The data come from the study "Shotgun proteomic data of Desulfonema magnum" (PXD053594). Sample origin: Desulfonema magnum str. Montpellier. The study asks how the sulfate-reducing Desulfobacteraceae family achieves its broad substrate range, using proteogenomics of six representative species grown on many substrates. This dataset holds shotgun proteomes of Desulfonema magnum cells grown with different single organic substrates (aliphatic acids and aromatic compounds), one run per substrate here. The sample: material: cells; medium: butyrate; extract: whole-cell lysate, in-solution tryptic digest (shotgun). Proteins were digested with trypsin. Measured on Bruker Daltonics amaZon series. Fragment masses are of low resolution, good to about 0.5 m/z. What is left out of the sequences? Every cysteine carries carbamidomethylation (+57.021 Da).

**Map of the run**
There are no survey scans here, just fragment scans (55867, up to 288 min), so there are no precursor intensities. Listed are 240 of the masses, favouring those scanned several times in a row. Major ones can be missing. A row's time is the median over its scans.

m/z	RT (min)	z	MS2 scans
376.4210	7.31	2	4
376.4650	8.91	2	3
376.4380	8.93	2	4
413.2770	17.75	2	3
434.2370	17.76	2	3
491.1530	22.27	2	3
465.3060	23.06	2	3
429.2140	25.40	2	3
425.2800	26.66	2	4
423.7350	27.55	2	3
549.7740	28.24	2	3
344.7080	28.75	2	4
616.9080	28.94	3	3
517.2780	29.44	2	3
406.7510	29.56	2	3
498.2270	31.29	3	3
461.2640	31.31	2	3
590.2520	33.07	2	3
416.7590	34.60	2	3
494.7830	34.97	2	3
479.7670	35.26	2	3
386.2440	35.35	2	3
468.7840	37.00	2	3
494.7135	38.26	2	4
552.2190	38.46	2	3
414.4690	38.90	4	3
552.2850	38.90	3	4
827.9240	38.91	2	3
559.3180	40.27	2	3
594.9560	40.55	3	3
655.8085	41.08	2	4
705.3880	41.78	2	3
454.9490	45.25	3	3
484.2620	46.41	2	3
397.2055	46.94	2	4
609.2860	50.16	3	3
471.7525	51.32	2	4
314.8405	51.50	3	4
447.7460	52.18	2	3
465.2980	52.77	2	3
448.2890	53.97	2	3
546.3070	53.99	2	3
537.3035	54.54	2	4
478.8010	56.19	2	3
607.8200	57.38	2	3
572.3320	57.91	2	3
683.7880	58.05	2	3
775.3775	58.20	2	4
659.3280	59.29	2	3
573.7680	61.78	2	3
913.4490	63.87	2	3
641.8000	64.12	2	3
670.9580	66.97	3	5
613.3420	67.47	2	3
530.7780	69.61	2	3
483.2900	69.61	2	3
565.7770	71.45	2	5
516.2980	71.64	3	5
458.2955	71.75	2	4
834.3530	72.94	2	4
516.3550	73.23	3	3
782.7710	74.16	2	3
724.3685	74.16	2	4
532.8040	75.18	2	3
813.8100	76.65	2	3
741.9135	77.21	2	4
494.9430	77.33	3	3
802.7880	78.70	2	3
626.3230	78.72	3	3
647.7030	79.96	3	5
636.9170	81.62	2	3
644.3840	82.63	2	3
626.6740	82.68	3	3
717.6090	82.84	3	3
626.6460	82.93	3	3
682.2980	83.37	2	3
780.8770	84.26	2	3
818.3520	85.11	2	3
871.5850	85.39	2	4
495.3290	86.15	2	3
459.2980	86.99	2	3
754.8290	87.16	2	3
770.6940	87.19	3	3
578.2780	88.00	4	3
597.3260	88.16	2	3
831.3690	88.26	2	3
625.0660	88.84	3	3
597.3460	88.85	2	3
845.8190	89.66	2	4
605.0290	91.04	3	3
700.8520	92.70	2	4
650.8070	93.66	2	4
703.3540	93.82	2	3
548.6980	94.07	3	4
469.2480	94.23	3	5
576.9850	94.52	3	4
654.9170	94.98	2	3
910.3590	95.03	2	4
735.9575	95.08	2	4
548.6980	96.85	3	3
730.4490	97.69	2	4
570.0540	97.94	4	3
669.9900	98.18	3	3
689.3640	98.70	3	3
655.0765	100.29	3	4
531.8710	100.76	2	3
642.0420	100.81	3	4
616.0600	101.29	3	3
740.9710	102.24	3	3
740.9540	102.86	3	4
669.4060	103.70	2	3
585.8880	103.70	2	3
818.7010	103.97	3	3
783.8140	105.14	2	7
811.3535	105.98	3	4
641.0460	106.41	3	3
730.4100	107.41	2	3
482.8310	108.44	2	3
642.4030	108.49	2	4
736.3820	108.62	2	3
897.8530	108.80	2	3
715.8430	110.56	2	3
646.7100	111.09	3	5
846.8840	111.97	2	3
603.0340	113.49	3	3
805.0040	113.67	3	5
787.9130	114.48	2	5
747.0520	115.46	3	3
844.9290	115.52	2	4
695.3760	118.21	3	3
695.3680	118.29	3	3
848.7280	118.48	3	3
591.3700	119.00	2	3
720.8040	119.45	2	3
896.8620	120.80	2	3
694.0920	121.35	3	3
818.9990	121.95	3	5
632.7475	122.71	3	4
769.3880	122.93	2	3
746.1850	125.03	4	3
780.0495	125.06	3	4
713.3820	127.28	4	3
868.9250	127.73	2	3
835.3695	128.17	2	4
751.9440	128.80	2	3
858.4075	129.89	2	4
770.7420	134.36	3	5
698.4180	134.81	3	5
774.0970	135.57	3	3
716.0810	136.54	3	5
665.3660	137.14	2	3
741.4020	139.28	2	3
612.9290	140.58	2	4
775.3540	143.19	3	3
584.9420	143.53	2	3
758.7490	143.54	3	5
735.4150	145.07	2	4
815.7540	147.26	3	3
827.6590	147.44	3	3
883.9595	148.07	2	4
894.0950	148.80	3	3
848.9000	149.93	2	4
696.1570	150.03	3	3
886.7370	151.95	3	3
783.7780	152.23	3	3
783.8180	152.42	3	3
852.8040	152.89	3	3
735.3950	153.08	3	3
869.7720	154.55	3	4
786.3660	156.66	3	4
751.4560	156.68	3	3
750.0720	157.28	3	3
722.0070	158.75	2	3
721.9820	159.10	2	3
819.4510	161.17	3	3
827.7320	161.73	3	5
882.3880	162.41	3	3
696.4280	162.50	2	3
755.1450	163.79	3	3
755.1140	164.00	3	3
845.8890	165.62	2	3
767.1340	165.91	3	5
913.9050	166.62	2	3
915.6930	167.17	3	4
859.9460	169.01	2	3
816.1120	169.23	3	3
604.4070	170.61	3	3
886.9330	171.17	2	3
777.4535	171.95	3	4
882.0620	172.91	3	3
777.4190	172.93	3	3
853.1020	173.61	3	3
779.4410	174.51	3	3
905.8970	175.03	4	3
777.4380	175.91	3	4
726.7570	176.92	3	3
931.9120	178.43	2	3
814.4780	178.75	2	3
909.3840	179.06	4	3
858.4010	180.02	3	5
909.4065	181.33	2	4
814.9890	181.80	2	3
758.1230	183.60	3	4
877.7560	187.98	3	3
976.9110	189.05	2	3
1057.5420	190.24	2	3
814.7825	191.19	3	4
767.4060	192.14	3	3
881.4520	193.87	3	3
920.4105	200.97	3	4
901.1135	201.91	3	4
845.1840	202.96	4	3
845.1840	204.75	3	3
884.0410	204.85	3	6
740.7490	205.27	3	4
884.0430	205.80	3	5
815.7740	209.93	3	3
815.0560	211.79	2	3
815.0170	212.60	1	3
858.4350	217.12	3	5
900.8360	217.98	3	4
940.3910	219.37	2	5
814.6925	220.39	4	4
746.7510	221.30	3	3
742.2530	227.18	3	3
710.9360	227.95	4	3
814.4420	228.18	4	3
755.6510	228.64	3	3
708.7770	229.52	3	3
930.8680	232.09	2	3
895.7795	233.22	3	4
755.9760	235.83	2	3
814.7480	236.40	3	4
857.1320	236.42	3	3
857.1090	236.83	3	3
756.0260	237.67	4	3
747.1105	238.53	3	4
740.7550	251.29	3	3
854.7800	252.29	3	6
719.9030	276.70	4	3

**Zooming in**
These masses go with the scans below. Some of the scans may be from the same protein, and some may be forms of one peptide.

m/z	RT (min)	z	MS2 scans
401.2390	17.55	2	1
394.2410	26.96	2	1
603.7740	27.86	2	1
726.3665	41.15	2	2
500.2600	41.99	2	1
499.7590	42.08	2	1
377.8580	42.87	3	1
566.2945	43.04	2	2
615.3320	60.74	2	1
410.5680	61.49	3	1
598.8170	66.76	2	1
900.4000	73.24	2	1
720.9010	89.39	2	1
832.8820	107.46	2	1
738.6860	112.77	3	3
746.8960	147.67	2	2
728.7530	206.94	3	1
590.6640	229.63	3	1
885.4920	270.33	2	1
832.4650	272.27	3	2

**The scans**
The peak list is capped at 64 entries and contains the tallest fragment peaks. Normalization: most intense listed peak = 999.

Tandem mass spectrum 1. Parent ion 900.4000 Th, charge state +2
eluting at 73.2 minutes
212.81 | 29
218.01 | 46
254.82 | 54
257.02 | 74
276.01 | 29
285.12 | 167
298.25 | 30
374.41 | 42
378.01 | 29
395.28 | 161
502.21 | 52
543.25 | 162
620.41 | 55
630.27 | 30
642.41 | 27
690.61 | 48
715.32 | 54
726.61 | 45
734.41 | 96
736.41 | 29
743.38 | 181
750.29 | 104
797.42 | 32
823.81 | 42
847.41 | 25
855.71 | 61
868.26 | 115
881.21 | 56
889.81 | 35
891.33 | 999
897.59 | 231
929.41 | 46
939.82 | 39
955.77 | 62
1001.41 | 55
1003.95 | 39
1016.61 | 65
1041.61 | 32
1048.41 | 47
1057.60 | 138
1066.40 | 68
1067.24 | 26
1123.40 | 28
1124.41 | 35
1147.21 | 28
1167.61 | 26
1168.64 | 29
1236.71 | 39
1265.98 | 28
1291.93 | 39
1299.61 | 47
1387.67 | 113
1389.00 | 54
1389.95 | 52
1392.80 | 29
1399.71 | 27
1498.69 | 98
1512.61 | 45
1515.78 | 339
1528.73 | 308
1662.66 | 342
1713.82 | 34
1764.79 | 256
Best hit: HFQGCICYTMTEPR (confident)
Peak assignments:
ion	m/z
y4+	502.21
y6+	734.41
y7+	897.59
y8+	1057.60
y11+	1387.67
y12+	1515.78
y13+	1662.66
b2+	285.12
b5+	630.27
b6+	743.38
b8+	1066.40
b9+	1167.61
b11+	1399.71
b12+	1528.73
y12-NH3+	1498.69
b3-H2O+	395.28
b8-H2O+	1048.41
a6+	715.32
precursor-H2O++	891.33
b8+ M+1	1067.24

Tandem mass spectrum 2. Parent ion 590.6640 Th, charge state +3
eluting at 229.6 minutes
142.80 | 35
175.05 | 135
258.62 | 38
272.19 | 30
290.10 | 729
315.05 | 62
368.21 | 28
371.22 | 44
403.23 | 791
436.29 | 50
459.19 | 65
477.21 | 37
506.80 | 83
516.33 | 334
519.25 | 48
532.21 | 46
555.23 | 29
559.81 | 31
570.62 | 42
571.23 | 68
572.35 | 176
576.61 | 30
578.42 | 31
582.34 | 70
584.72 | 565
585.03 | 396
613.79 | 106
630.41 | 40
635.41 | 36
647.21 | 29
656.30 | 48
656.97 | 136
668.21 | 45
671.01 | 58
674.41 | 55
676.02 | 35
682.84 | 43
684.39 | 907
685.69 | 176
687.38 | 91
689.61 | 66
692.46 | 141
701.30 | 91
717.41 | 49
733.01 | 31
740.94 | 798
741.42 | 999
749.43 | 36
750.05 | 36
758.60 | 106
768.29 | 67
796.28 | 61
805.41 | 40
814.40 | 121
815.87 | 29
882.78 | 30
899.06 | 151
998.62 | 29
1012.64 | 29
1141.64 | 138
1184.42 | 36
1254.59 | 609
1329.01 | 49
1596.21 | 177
Best hit: AANMALDIVIEIILDR (confident)
Peak assignments:
ion	m/z
y1+	175.05
y2+	290.10
y3+	403.23
y4+	516.33
y4++	258.62
y6+	758.60
y7++	436.29
y11++	656.30
y14++	814.40
b5+	459.19
b6+	572.35
b7+	687.38
b10+	1012.64
b10++	506.80
b11+	1141.64
b11++	571.23
b12+	1254.59
b13++	684.39
b14++	741.42
y2-H2O+	272.19
b4-NH3+	371.22
b6-NH3+	555.23
precursor-H2O+++	584.72

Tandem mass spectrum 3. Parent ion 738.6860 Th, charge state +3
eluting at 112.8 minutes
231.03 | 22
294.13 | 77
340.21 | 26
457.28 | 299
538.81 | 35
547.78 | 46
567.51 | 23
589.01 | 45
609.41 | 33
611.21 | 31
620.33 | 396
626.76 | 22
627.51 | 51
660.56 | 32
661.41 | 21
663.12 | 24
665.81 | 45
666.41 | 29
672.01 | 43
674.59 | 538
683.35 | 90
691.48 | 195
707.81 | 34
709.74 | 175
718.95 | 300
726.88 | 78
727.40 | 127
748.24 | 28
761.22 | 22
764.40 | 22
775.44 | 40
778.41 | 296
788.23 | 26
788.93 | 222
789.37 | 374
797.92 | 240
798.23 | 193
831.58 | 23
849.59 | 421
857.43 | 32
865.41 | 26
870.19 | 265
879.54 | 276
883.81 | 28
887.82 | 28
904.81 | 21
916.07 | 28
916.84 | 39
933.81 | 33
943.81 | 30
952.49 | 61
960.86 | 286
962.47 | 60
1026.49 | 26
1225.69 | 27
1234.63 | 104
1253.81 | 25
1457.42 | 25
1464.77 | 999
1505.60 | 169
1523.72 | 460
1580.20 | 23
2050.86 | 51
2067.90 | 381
Best hit: HAIYYDTETGTLASAYYFK (confident)
Peak assignments:
ion	m/z
y3+	457.28
y4+	620.33
y5+	691.48
y6+	778.41
y7+	849.59
y8+	962.47
y11++	611.21
y15++	865.41
b9++	547.78
b11++	626.76
b12++	683.35
b13++	718.95
b14+	1523.72
b15++	797.92
b16++	879.54
b17++	960.86
b18+	2067.90
b9-H2O++	538.81
b10-H2O++	567.51
b11-H2O+	1234.63
b12-H2O++	674.59
b13-H2O++	709.74
b15-H2O++	788.93

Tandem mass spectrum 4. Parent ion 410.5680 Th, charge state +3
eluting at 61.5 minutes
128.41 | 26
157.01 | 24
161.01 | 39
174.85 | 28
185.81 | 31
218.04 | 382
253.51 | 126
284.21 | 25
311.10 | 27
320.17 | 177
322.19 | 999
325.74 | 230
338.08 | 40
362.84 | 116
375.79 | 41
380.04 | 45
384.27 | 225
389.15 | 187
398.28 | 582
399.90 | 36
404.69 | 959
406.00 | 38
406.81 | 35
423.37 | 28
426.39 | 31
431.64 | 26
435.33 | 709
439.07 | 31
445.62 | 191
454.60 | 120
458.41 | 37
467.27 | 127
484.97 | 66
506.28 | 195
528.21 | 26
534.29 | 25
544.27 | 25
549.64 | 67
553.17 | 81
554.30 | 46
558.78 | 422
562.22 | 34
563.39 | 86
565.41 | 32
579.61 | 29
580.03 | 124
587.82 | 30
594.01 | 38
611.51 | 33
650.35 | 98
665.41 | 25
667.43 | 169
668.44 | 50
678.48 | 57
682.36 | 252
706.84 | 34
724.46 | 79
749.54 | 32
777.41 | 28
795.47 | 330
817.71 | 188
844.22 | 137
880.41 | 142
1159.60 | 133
Best hit: ISHIESGAIFR (confident)
Peak assignments:
ion	m/z
y2+	322.19
y3+	435.33
y3++	218.04
y4+	506.28
y4++	253.51
y5+	563.39
y6+	650.35
y6++	325.74
y10++	558.78
b3+	338.08
b6+	667.43
b7+	724.46
b7++	362.84
b8+	795.47
b8++	398.28
b9++	454.60
b10++	528.21
y1-H2O+	157.01
b3-H2O+	320.17
b8-H2O+	777.41
b8-H2O++	389.15
b9-H2O++	445.62
precursor-H2O+++	404.69
b6+ M+1	668.44

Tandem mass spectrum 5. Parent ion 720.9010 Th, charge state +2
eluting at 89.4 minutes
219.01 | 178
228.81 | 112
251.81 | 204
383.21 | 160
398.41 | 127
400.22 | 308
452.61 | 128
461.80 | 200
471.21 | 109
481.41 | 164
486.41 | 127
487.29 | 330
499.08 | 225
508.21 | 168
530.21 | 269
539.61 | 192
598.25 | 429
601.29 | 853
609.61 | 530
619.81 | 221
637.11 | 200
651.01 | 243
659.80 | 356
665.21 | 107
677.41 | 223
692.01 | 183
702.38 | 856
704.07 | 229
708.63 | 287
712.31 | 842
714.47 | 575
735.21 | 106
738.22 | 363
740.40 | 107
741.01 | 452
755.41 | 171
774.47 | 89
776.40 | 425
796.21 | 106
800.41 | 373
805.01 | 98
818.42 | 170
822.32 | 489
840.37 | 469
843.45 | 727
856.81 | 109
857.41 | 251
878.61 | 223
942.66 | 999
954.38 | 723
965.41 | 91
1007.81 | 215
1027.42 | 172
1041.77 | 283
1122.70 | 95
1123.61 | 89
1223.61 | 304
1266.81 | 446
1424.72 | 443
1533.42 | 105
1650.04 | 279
Best hit: GNDIVVEINPATAK (confident)
Peak assignments:
ion	m/z
y5+	487.29
y6+	601.29
y7+	714.47
y8+	843.45
y9+	942.66
y10+	1041.77
b4+	400.22
b5+	499.08
b6+	598.25
b8+	840.37
b9+	954.38
b11+	1122.70
b12+	1223.61
b4-NH3+	383.21
b5-H2O+	481.41
a5+	471.21
precursor-H2O++	712.31

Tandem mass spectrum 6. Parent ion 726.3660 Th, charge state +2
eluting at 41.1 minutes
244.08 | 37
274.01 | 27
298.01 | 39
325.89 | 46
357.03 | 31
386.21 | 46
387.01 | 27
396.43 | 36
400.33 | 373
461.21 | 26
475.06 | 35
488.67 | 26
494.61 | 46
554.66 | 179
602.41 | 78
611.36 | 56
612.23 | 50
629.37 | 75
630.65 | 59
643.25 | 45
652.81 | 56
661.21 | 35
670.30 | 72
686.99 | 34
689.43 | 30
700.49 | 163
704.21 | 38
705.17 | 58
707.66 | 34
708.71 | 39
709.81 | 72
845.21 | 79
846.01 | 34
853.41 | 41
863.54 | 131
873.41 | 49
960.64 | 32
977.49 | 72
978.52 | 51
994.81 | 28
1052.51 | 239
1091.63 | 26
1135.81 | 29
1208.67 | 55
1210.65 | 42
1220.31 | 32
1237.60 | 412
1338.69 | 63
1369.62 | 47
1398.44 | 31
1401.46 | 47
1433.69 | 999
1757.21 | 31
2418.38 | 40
Best hit: ITEMNYANDRPK (confident)
Peak assignments:
ion	m/z
y3+	400.33
y5+	629.37
y6+	700.49
y7+	863.54
y8+	977.49
y9++	554.66
y10+	1237.60
y11+	1338.69
b9+	1052.51
b10+	1208.67
y5-H2O+	611.36
y8-NH3+	960.64
y9-NH3+	1091.63
y8+ M+1	978.52

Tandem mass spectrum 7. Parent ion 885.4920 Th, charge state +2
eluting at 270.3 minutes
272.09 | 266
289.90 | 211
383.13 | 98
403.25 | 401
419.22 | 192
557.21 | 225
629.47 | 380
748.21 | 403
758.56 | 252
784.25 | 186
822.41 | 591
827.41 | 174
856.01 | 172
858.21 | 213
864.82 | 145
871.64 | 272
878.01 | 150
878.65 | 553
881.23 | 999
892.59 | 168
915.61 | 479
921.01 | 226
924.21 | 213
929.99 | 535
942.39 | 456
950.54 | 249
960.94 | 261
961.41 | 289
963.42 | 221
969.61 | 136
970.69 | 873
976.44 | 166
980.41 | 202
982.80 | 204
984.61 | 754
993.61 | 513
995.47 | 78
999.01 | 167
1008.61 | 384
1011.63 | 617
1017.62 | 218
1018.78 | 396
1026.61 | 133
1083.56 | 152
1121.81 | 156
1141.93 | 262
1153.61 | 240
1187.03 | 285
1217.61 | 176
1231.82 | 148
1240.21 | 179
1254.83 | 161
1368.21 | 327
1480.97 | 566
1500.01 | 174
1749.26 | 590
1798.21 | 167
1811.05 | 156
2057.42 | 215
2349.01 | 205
The same neutral mass as scan 2, in a different charge state, but 41 min later. Shared peaks include scan 2's b12+, y3+ and y6+.
Best hit: AANMALDIVIEIILDR (confident)
Peak assignments:
ion	m/z
y3+	403.25
y5+	629.47
y6+	758.56
y7+	871.64
y8+	970.69
b12+	1254.83
b14+	1480.97
b10-NH3+	995.47
a10+	984.61

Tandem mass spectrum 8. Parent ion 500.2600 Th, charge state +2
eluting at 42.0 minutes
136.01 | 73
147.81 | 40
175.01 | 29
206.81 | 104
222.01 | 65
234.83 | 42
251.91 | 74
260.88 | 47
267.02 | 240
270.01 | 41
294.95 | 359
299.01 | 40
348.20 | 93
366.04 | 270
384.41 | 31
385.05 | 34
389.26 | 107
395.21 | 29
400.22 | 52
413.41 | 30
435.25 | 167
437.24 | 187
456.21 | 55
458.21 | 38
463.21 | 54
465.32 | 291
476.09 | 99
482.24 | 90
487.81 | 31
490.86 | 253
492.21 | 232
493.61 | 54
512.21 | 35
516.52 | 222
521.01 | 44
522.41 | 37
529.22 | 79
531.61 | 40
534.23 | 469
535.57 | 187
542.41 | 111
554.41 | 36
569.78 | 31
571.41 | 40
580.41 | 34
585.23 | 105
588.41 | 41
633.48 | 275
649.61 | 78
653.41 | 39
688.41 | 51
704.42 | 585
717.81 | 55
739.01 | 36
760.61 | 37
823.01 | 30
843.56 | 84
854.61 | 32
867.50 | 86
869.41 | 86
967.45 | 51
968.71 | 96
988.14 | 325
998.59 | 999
Best hit: MYAVVSSGGK with an M+1 precursor (confident)
Peak assignments:
ion	m/z
y5+	435.25
y6+	534.23
y7+	633.48
y8+	704.42
y9+	867.50
b2+	294.95
b3+	366.04
b4+	465.32
a2+	267.02
a4+	437.24
y4+ or b3-H2O+	348.20
precursor-H2O++	490.86
Imm-Y	136.01

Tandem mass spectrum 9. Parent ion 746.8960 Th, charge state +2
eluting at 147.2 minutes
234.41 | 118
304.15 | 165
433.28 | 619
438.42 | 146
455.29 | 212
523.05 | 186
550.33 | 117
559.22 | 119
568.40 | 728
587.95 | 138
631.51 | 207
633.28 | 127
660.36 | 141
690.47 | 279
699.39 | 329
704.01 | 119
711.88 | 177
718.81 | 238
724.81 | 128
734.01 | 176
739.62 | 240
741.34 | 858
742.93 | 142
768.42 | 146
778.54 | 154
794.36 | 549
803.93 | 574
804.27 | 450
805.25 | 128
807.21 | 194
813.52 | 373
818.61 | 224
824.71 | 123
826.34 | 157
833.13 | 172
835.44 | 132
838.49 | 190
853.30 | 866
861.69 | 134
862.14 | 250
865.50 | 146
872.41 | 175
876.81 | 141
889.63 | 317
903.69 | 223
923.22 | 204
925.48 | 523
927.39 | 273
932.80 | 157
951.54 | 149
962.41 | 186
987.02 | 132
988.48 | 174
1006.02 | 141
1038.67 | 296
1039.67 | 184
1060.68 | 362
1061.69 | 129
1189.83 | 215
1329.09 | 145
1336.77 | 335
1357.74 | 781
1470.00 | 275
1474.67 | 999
Best hit: GVQGILMDFVEER (confident)
Peak assignments:
ion	m/z
y2+	304.15
y3+	433.28
y6+	794.36
y7+	925.48
y8+	1038.67
y11+	1336.77
b5+	455.29
b6+	568.40
b7+	699.39
b10+	1060.68
b11+	1189.83
b5-NH3+	438.42
b6-H2O+	550.33
y8+ M+1	1039.67
b10+ M+1	1061.69

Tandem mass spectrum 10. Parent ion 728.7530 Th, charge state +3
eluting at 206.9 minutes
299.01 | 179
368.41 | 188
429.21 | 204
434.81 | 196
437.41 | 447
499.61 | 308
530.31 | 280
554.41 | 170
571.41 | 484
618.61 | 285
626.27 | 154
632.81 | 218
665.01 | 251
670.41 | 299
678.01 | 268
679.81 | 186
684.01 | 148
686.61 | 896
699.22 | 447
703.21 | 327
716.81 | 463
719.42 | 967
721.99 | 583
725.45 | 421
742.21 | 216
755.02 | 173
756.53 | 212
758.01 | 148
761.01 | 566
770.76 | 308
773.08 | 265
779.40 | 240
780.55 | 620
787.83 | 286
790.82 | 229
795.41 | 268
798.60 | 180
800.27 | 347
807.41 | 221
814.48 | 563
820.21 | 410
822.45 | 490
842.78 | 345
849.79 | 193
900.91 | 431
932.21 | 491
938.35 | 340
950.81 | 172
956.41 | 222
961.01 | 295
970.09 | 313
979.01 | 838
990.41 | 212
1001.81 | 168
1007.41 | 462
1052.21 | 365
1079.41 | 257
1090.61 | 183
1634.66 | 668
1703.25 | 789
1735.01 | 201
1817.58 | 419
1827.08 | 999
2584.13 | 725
Best hit: LDEALKAANM[+15.9949]ALDIVIEIIL (tentative)
Peak assignments:
ion	m/z
y6+	699.22
y15++	822.45
y17+	1827.08
y18++	979.01
b4+	429.21
b6+	670.41
b13++	686.61
b16++	849.79
b8-NH3+	795.41
b13-H2O++ or y12-H2O++	678.01

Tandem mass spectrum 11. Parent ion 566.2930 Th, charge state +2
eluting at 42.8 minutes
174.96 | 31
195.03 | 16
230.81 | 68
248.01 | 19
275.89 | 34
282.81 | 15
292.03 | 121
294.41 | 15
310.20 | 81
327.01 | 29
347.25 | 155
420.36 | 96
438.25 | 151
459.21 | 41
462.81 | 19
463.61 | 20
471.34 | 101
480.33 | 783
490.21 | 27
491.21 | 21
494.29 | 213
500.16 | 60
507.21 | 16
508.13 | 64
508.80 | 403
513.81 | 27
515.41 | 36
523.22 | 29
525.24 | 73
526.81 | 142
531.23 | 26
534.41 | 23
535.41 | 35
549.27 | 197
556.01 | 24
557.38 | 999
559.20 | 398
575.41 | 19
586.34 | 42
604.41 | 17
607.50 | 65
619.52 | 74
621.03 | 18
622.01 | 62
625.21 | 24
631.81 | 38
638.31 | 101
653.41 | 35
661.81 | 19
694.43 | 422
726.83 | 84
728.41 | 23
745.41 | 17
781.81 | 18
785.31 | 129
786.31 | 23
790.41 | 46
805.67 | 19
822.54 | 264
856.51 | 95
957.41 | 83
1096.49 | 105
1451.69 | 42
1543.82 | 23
Best hit: DGHQSLFATR (confident)
Peak assignments:
ion	m/z
y3+	347.25
y4+	494.29
y5+	607.50
y6+	694.43
y7+	822.54
y8++	480.33
y9++	508.80
b3+	310.20
b4+	438.25
b5+	525.24
b6+	638.31
b7+	785.31
b8+	856.51
b9+	957.41
y8-H2O++	471.34
b3-H2O+	292.03
b5-H2O+	507.21
b5-NH3+	508.13
precursor-H2O++	557.38
b7+ M+1	786.31

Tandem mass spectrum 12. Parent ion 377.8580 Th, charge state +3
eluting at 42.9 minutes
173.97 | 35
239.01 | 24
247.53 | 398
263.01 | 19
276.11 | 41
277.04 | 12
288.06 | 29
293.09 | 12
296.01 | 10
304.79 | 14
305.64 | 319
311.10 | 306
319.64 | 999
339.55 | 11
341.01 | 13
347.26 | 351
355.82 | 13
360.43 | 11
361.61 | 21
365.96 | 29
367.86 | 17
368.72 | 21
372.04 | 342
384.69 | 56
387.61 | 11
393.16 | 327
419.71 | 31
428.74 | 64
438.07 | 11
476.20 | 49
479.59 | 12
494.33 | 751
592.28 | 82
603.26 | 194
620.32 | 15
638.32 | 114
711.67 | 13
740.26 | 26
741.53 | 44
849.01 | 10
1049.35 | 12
Same neutral mass as scan 11, at another charge and at about the same time. Recurring here: scan 11's b6+, y3+ and y4+.
Best hit: DGHQSLFATR (confident)
Peak assignments:
ion	m/z
y2+	276.11
y3+	347.26
y4+	494.33
y4++	247.53
b6+	638.32
b6++	319.64
b7++	393.16
b8++	428.74
y4-H2O+	476.20
b8-H2O++	419.71
precursor-H2O+++	372.04

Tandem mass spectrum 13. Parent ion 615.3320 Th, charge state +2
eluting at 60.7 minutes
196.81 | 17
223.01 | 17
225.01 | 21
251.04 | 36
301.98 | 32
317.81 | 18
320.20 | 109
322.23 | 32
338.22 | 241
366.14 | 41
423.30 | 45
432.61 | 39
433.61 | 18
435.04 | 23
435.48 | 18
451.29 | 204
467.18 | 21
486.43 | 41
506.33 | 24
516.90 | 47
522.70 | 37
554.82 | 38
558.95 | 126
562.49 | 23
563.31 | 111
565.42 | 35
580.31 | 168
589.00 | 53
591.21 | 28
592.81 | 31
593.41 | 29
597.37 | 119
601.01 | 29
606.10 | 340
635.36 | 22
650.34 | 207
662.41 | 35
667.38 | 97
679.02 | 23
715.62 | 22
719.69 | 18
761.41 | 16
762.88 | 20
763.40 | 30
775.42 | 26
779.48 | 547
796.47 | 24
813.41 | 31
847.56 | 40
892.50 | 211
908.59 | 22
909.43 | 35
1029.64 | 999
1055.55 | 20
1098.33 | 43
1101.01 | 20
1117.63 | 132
The same neutral mass as scan 4, in a different charge state. The peaks in common include that scan's b3+, b6+, y2+, y4+, y5+, y6+ and y10++.
Best hit: ISHIESGAIFR (confident)
Peak assignments:
ion	m/z
y2+	322.23
y4+	506.33
y5+	563.31
y6+	650.34
y7+	779.48
y8+	892.50
y9+	1029.64
y10++	558.95
b3+	338.22
b4+	451.29
b5+	580.31
b6+	667.38
b9+	908.59
b10+	1055.55
y7-H2O+	761.41
b3-H2O+	320.20
a4+	423.30
precursor-H2O++	606.10

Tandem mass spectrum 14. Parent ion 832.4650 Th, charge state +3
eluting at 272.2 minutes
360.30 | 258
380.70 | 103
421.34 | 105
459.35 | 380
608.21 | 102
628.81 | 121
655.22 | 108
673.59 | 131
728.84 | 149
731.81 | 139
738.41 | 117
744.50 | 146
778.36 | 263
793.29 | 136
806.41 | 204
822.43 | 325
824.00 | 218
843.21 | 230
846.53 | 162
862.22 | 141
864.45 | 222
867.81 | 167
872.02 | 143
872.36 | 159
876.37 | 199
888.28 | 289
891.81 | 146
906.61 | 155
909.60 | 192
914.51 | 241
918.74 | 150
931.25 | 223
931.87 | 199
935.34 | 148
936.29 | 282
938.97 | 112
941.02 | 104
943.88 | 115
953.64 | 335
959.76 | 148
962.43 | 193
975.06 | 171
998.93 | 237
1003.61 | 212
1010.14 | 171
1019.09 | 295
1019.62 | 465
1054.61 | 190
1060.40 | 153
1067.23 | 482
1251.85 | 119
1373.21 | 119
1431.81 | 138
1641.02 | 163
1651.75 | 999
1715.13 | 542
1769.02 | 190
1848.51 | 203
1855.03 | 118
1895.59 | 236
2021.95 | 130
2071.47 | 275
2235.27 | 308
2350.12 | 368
Best hit: unknown

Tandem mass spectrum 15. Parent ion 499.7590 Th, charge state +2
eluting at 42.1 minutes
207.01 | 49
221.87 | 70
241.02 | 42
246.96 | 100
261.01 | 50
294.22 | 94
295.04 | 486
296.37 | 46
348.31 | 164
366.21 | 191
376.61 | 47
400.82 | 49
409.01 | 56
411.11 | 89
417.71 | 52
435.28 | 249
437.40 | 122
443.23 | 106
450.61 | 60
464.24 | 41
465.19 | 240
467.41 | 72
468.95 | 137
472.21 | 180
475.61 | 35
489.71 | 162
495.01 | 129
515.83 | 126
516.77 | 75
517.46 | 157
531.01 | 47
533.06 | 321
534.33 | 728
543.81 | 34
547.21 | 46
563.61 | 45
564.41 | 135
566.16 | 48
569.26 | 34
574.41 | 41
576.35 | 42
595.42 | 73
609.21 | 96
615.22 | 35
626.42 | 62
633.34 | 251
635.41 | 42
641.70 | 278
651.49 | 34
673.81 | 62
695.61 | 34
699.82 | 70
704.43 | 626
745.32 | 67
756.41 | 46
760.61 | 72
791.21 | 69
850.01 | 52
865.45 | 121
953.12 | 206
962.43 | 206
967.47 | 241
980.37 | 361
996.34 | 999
Best hit: MYAVVSSGGK (confident)
Peak assignments:
ion	m/z
y3+	261.01
y4+	348.31
y5+	435.28
y6+	534.33
y8+	704.43
b2+	295.04
b3+	366.21
b4+	465.19
b5+	564.41
b6+	651.49
a4+	437.40
y7+ or b6-H2O+	633.34

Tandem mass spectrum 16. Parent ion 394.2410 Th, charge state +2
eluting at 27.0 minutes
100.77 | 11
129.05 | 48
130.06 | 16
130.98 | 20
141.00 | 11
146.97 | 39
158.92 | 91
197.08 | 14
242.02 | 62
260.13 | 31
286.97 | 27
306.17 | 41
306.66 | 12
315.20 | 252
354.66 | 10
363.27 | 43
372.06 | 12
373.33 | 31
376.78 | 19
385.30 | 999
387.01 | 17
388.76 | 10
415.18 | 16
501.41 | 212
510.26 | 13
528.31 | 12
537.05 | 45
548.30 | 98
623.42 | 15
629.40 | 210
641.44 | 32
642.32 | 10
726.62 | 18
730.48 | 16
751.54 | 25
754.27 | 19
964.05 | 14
Best hit: GTQGAILK (confident)
Peak assignments:
ion	m/z
y1+	146.97
y2+	260.13
y3+	373.33
y5+	501.41
y6+	629.40
y6++	315.20
b2+	158.92
b3+	286.97
b7+	641.44
y1-H2O+	129.05
a2+	130.98
precursor-H2O++	385.30
b7+ M+1	642.32

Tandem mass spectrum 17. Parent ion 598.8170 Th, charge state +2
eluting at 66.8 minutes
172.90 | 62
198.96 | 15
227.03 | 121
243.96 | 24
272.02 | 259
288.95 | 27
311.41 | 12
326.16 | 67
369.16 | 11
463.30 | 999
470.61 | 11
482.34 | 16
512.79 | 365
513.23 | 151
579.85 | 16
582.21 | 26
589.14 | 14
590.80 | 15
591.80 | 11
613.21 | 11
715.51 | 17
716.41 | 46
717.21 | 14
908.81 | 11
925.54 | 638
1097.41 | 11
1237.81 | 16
Best hit: TAVPIDPEVQK (fairly confident)
Peak assignments:
ion	m/z
y8+	925.54
y8++	463.30
y9++	512.79
b2+	172.90
b3+	272.02
b5+	482.34
y5-H2O+	582.21
a3+	243.96

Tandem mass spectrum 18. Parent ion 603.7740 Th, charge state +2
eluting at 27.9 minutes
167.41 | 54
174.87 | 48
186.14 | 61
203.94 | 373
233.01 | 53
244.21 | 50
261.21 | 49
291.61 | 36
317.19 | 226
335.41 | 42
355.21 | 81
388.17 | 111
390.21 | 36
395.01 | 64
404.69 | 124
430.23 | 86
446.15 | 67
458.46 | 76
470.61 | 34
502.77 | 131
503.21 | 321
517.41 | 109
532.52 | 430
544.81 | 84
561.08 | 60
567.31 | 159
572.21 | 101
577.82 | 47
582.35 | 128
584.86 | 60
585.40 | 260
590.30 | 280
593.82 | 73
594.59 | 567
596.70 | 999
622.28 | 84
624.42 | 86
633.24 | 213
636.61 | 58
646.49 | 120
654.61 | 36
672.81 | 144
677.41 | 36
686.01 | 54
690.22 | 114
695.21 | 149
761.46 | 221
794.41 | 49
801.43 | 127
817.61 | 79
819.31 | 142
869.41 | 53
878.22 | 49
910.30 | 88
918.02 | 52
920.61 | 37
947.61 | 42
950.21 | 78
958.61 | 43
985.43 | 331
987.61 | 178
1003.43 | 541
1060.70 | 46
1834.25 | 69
Best hit: SDDQDEEAIGK (confident)
Peak assignments:
ion	m/z
y2+	203.94
y3+	317.19
y4+	388.17
y5+	517.41
y6+	646.49
y7+	761.46
y9++	503.21
b4+	446.15
b5+	561.08
b6+	690.22
b7+	819.31
b9+	1003.43
y9-NH3+	987.61
b7-H2O+	801.43
b9-H2O+	985.43
precursor-H2O++	594.59

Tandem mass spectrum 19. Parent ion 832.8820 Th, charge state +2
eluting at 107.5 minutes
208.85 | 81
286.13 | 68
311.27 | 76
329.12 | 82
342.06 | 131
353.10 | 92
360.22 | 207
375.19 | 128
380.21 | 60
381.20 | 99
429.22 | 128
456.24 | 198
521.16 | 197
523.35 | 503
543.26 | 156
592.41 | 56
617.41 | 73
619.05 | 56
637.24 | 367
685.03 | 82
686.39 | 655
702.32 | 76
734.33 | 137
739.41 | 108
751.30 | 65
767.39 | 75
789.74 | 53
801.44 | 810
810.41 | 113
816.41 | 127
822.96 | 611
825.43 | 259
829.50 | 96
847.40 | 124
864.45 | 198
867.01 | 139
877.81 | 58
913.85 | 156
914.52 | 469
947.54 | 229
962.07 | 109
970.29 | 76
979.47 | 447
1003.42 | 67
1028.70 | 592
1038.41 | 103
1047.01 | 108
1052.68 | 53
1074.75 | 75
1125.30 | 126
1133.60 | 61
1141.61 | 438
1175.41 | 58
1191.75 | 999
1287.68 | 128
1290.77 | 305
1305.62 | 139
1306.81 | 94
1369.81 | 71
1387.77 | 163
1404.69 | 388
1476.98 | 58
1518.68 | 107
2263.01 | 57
Best hit: MGGEVYNLDYYVNK (confident)
Peak assignments:
ion	m/z
y3+	360.22
y4+	523.35
y5+	686.39
y6+	801.44
y7+	914.52
y8+	1028.70
y9+	1191.75
y10+	1290.77
y13++	767.39
b4+	375.19
b6+	637.24
b7+	751.30
b8+	864.45
b9+	979.47
b11+	1305.62
b12+	1404.69
b13+	1518.68
b5-H2O+	456.24
b7-NH3+	734.33
b8-NH3+	847.40
b11-H2O+	1287.68
b12-NH3+	1387.77
b11+ M+1	1306.81

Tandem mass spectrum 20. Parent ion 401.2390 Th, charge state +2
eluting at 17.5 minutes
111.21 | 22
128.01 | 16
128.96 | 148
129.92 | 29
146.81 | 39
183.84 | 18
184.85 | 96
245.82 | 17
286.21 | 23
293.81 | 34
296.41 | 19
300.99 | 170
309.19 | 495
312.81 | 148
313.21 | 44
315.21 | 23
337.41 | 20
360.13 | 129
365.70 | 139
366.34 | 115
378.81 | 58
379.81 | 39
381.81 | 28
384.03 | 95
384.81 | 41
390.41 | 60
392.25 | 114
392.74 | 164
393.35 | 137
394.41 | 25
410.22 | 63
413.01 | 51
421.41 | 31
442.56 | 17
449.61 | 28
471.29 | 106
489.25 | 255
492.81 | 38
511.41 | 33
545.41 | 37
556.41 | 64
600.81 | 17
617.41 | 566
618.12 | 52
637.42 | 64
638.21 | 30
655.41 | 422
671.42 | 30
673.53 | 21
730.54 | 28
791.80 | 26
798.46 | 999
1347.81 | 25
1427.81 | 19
Best hit: ALKENVK (confident)
Peak assignments:
ion	m/z
y3+	360.13
y4+	489.25
y5+	617.41
y5++	309.19
y6+	730.54
y6++	365.70
b2+	184.85
b3+	313.21
b5+	556.41
b6+	655.41
y1-H2O+	128.96
y4-H2O+	471.29
b6-H2O+	637.42
precursor-H2O++	392.25

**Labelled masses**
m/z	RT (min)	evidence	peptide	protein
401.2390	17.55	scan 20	ALKENVK	Pyruvate carboxylase subunit B, PycB-like (A0A975GQF6)
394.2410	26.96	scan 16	GTQGAILK	adk
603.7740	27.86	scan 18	SDDQDEEAIGK	adk
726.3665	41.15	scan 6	ITEMNYANDRPK	Pyruvate carboxylase subunit B, PycB-like (A0A975GQF6)
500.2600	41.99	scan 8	MYAVVSSGGK with an M+1 precursor	rplU
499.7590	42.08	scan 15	MYAVVSSGGK	rplU
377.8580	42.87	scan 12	DGHQSLFATR	Pyruvate carboxylase subunit B, PycB-like (A0A975GQF6)
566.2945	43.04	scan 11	DGHQSLFATR	Pyruvate carboxylase subunit B, PycB-like (A0A975GQF6)
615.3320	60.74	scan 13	ISHIESGAIFR	adk
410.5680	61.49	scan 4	ISHIESGAIFR	adk
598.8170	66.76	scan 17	TAVPIDPEVQK	Pyruvate carboxylase subunit B, PycB-like (A0A975GQF6)
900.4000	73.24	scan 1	HFQGCICYTMTEPR	Pyruvate carboxylase subunit B, PycB-like (A0A975GQF6)
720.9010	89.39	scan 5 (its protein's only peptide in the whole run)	GNDIVVEINPATAK	qrcB (rests on one peptide)
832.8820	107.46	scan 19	MGGEVYNLDYYVNK	Pyruvate carboxylase subunit B, PycB-like (A0A975GQF6)
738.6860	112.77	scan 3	HAIYYDTETGTLASAYYFK	adk
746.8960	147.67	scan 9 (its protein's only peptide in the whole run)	GVQGILMDFVEER	Acyltransferase (A0A975BW13) (rests on one peptide)
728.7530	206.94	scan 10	LDEALKAANM[+15.9949]ALDIVIEIIL (only a guess)	adk, if the peptide is right
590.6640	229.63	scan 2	AANMALDIVIEIILDR	adk
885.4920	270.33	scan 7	AANMALDIVIEIILDR	adk
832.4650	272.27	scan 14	not assigned	-

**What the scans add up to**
- Scans 1, 6, 11, 12, 17, 19 and 20: 6 peptides of Pyruvate carboxylase subunit B, PycB-like (dnm_059070, A0A975GQF6). These scans cover residues 9-20, 34-43, 159-186, 218-224 and 409-419 of its 689 residues.
- Scans 2, 3, 4, 7, 13, 16 and 18: 5 peptides of Adenylate kinase (adk, A0A975BKU8). These scans cover residues 14-21, 26-36, 102-117, 163-173 and 175-193 of its 220 residues. Scan 10 may belong here too.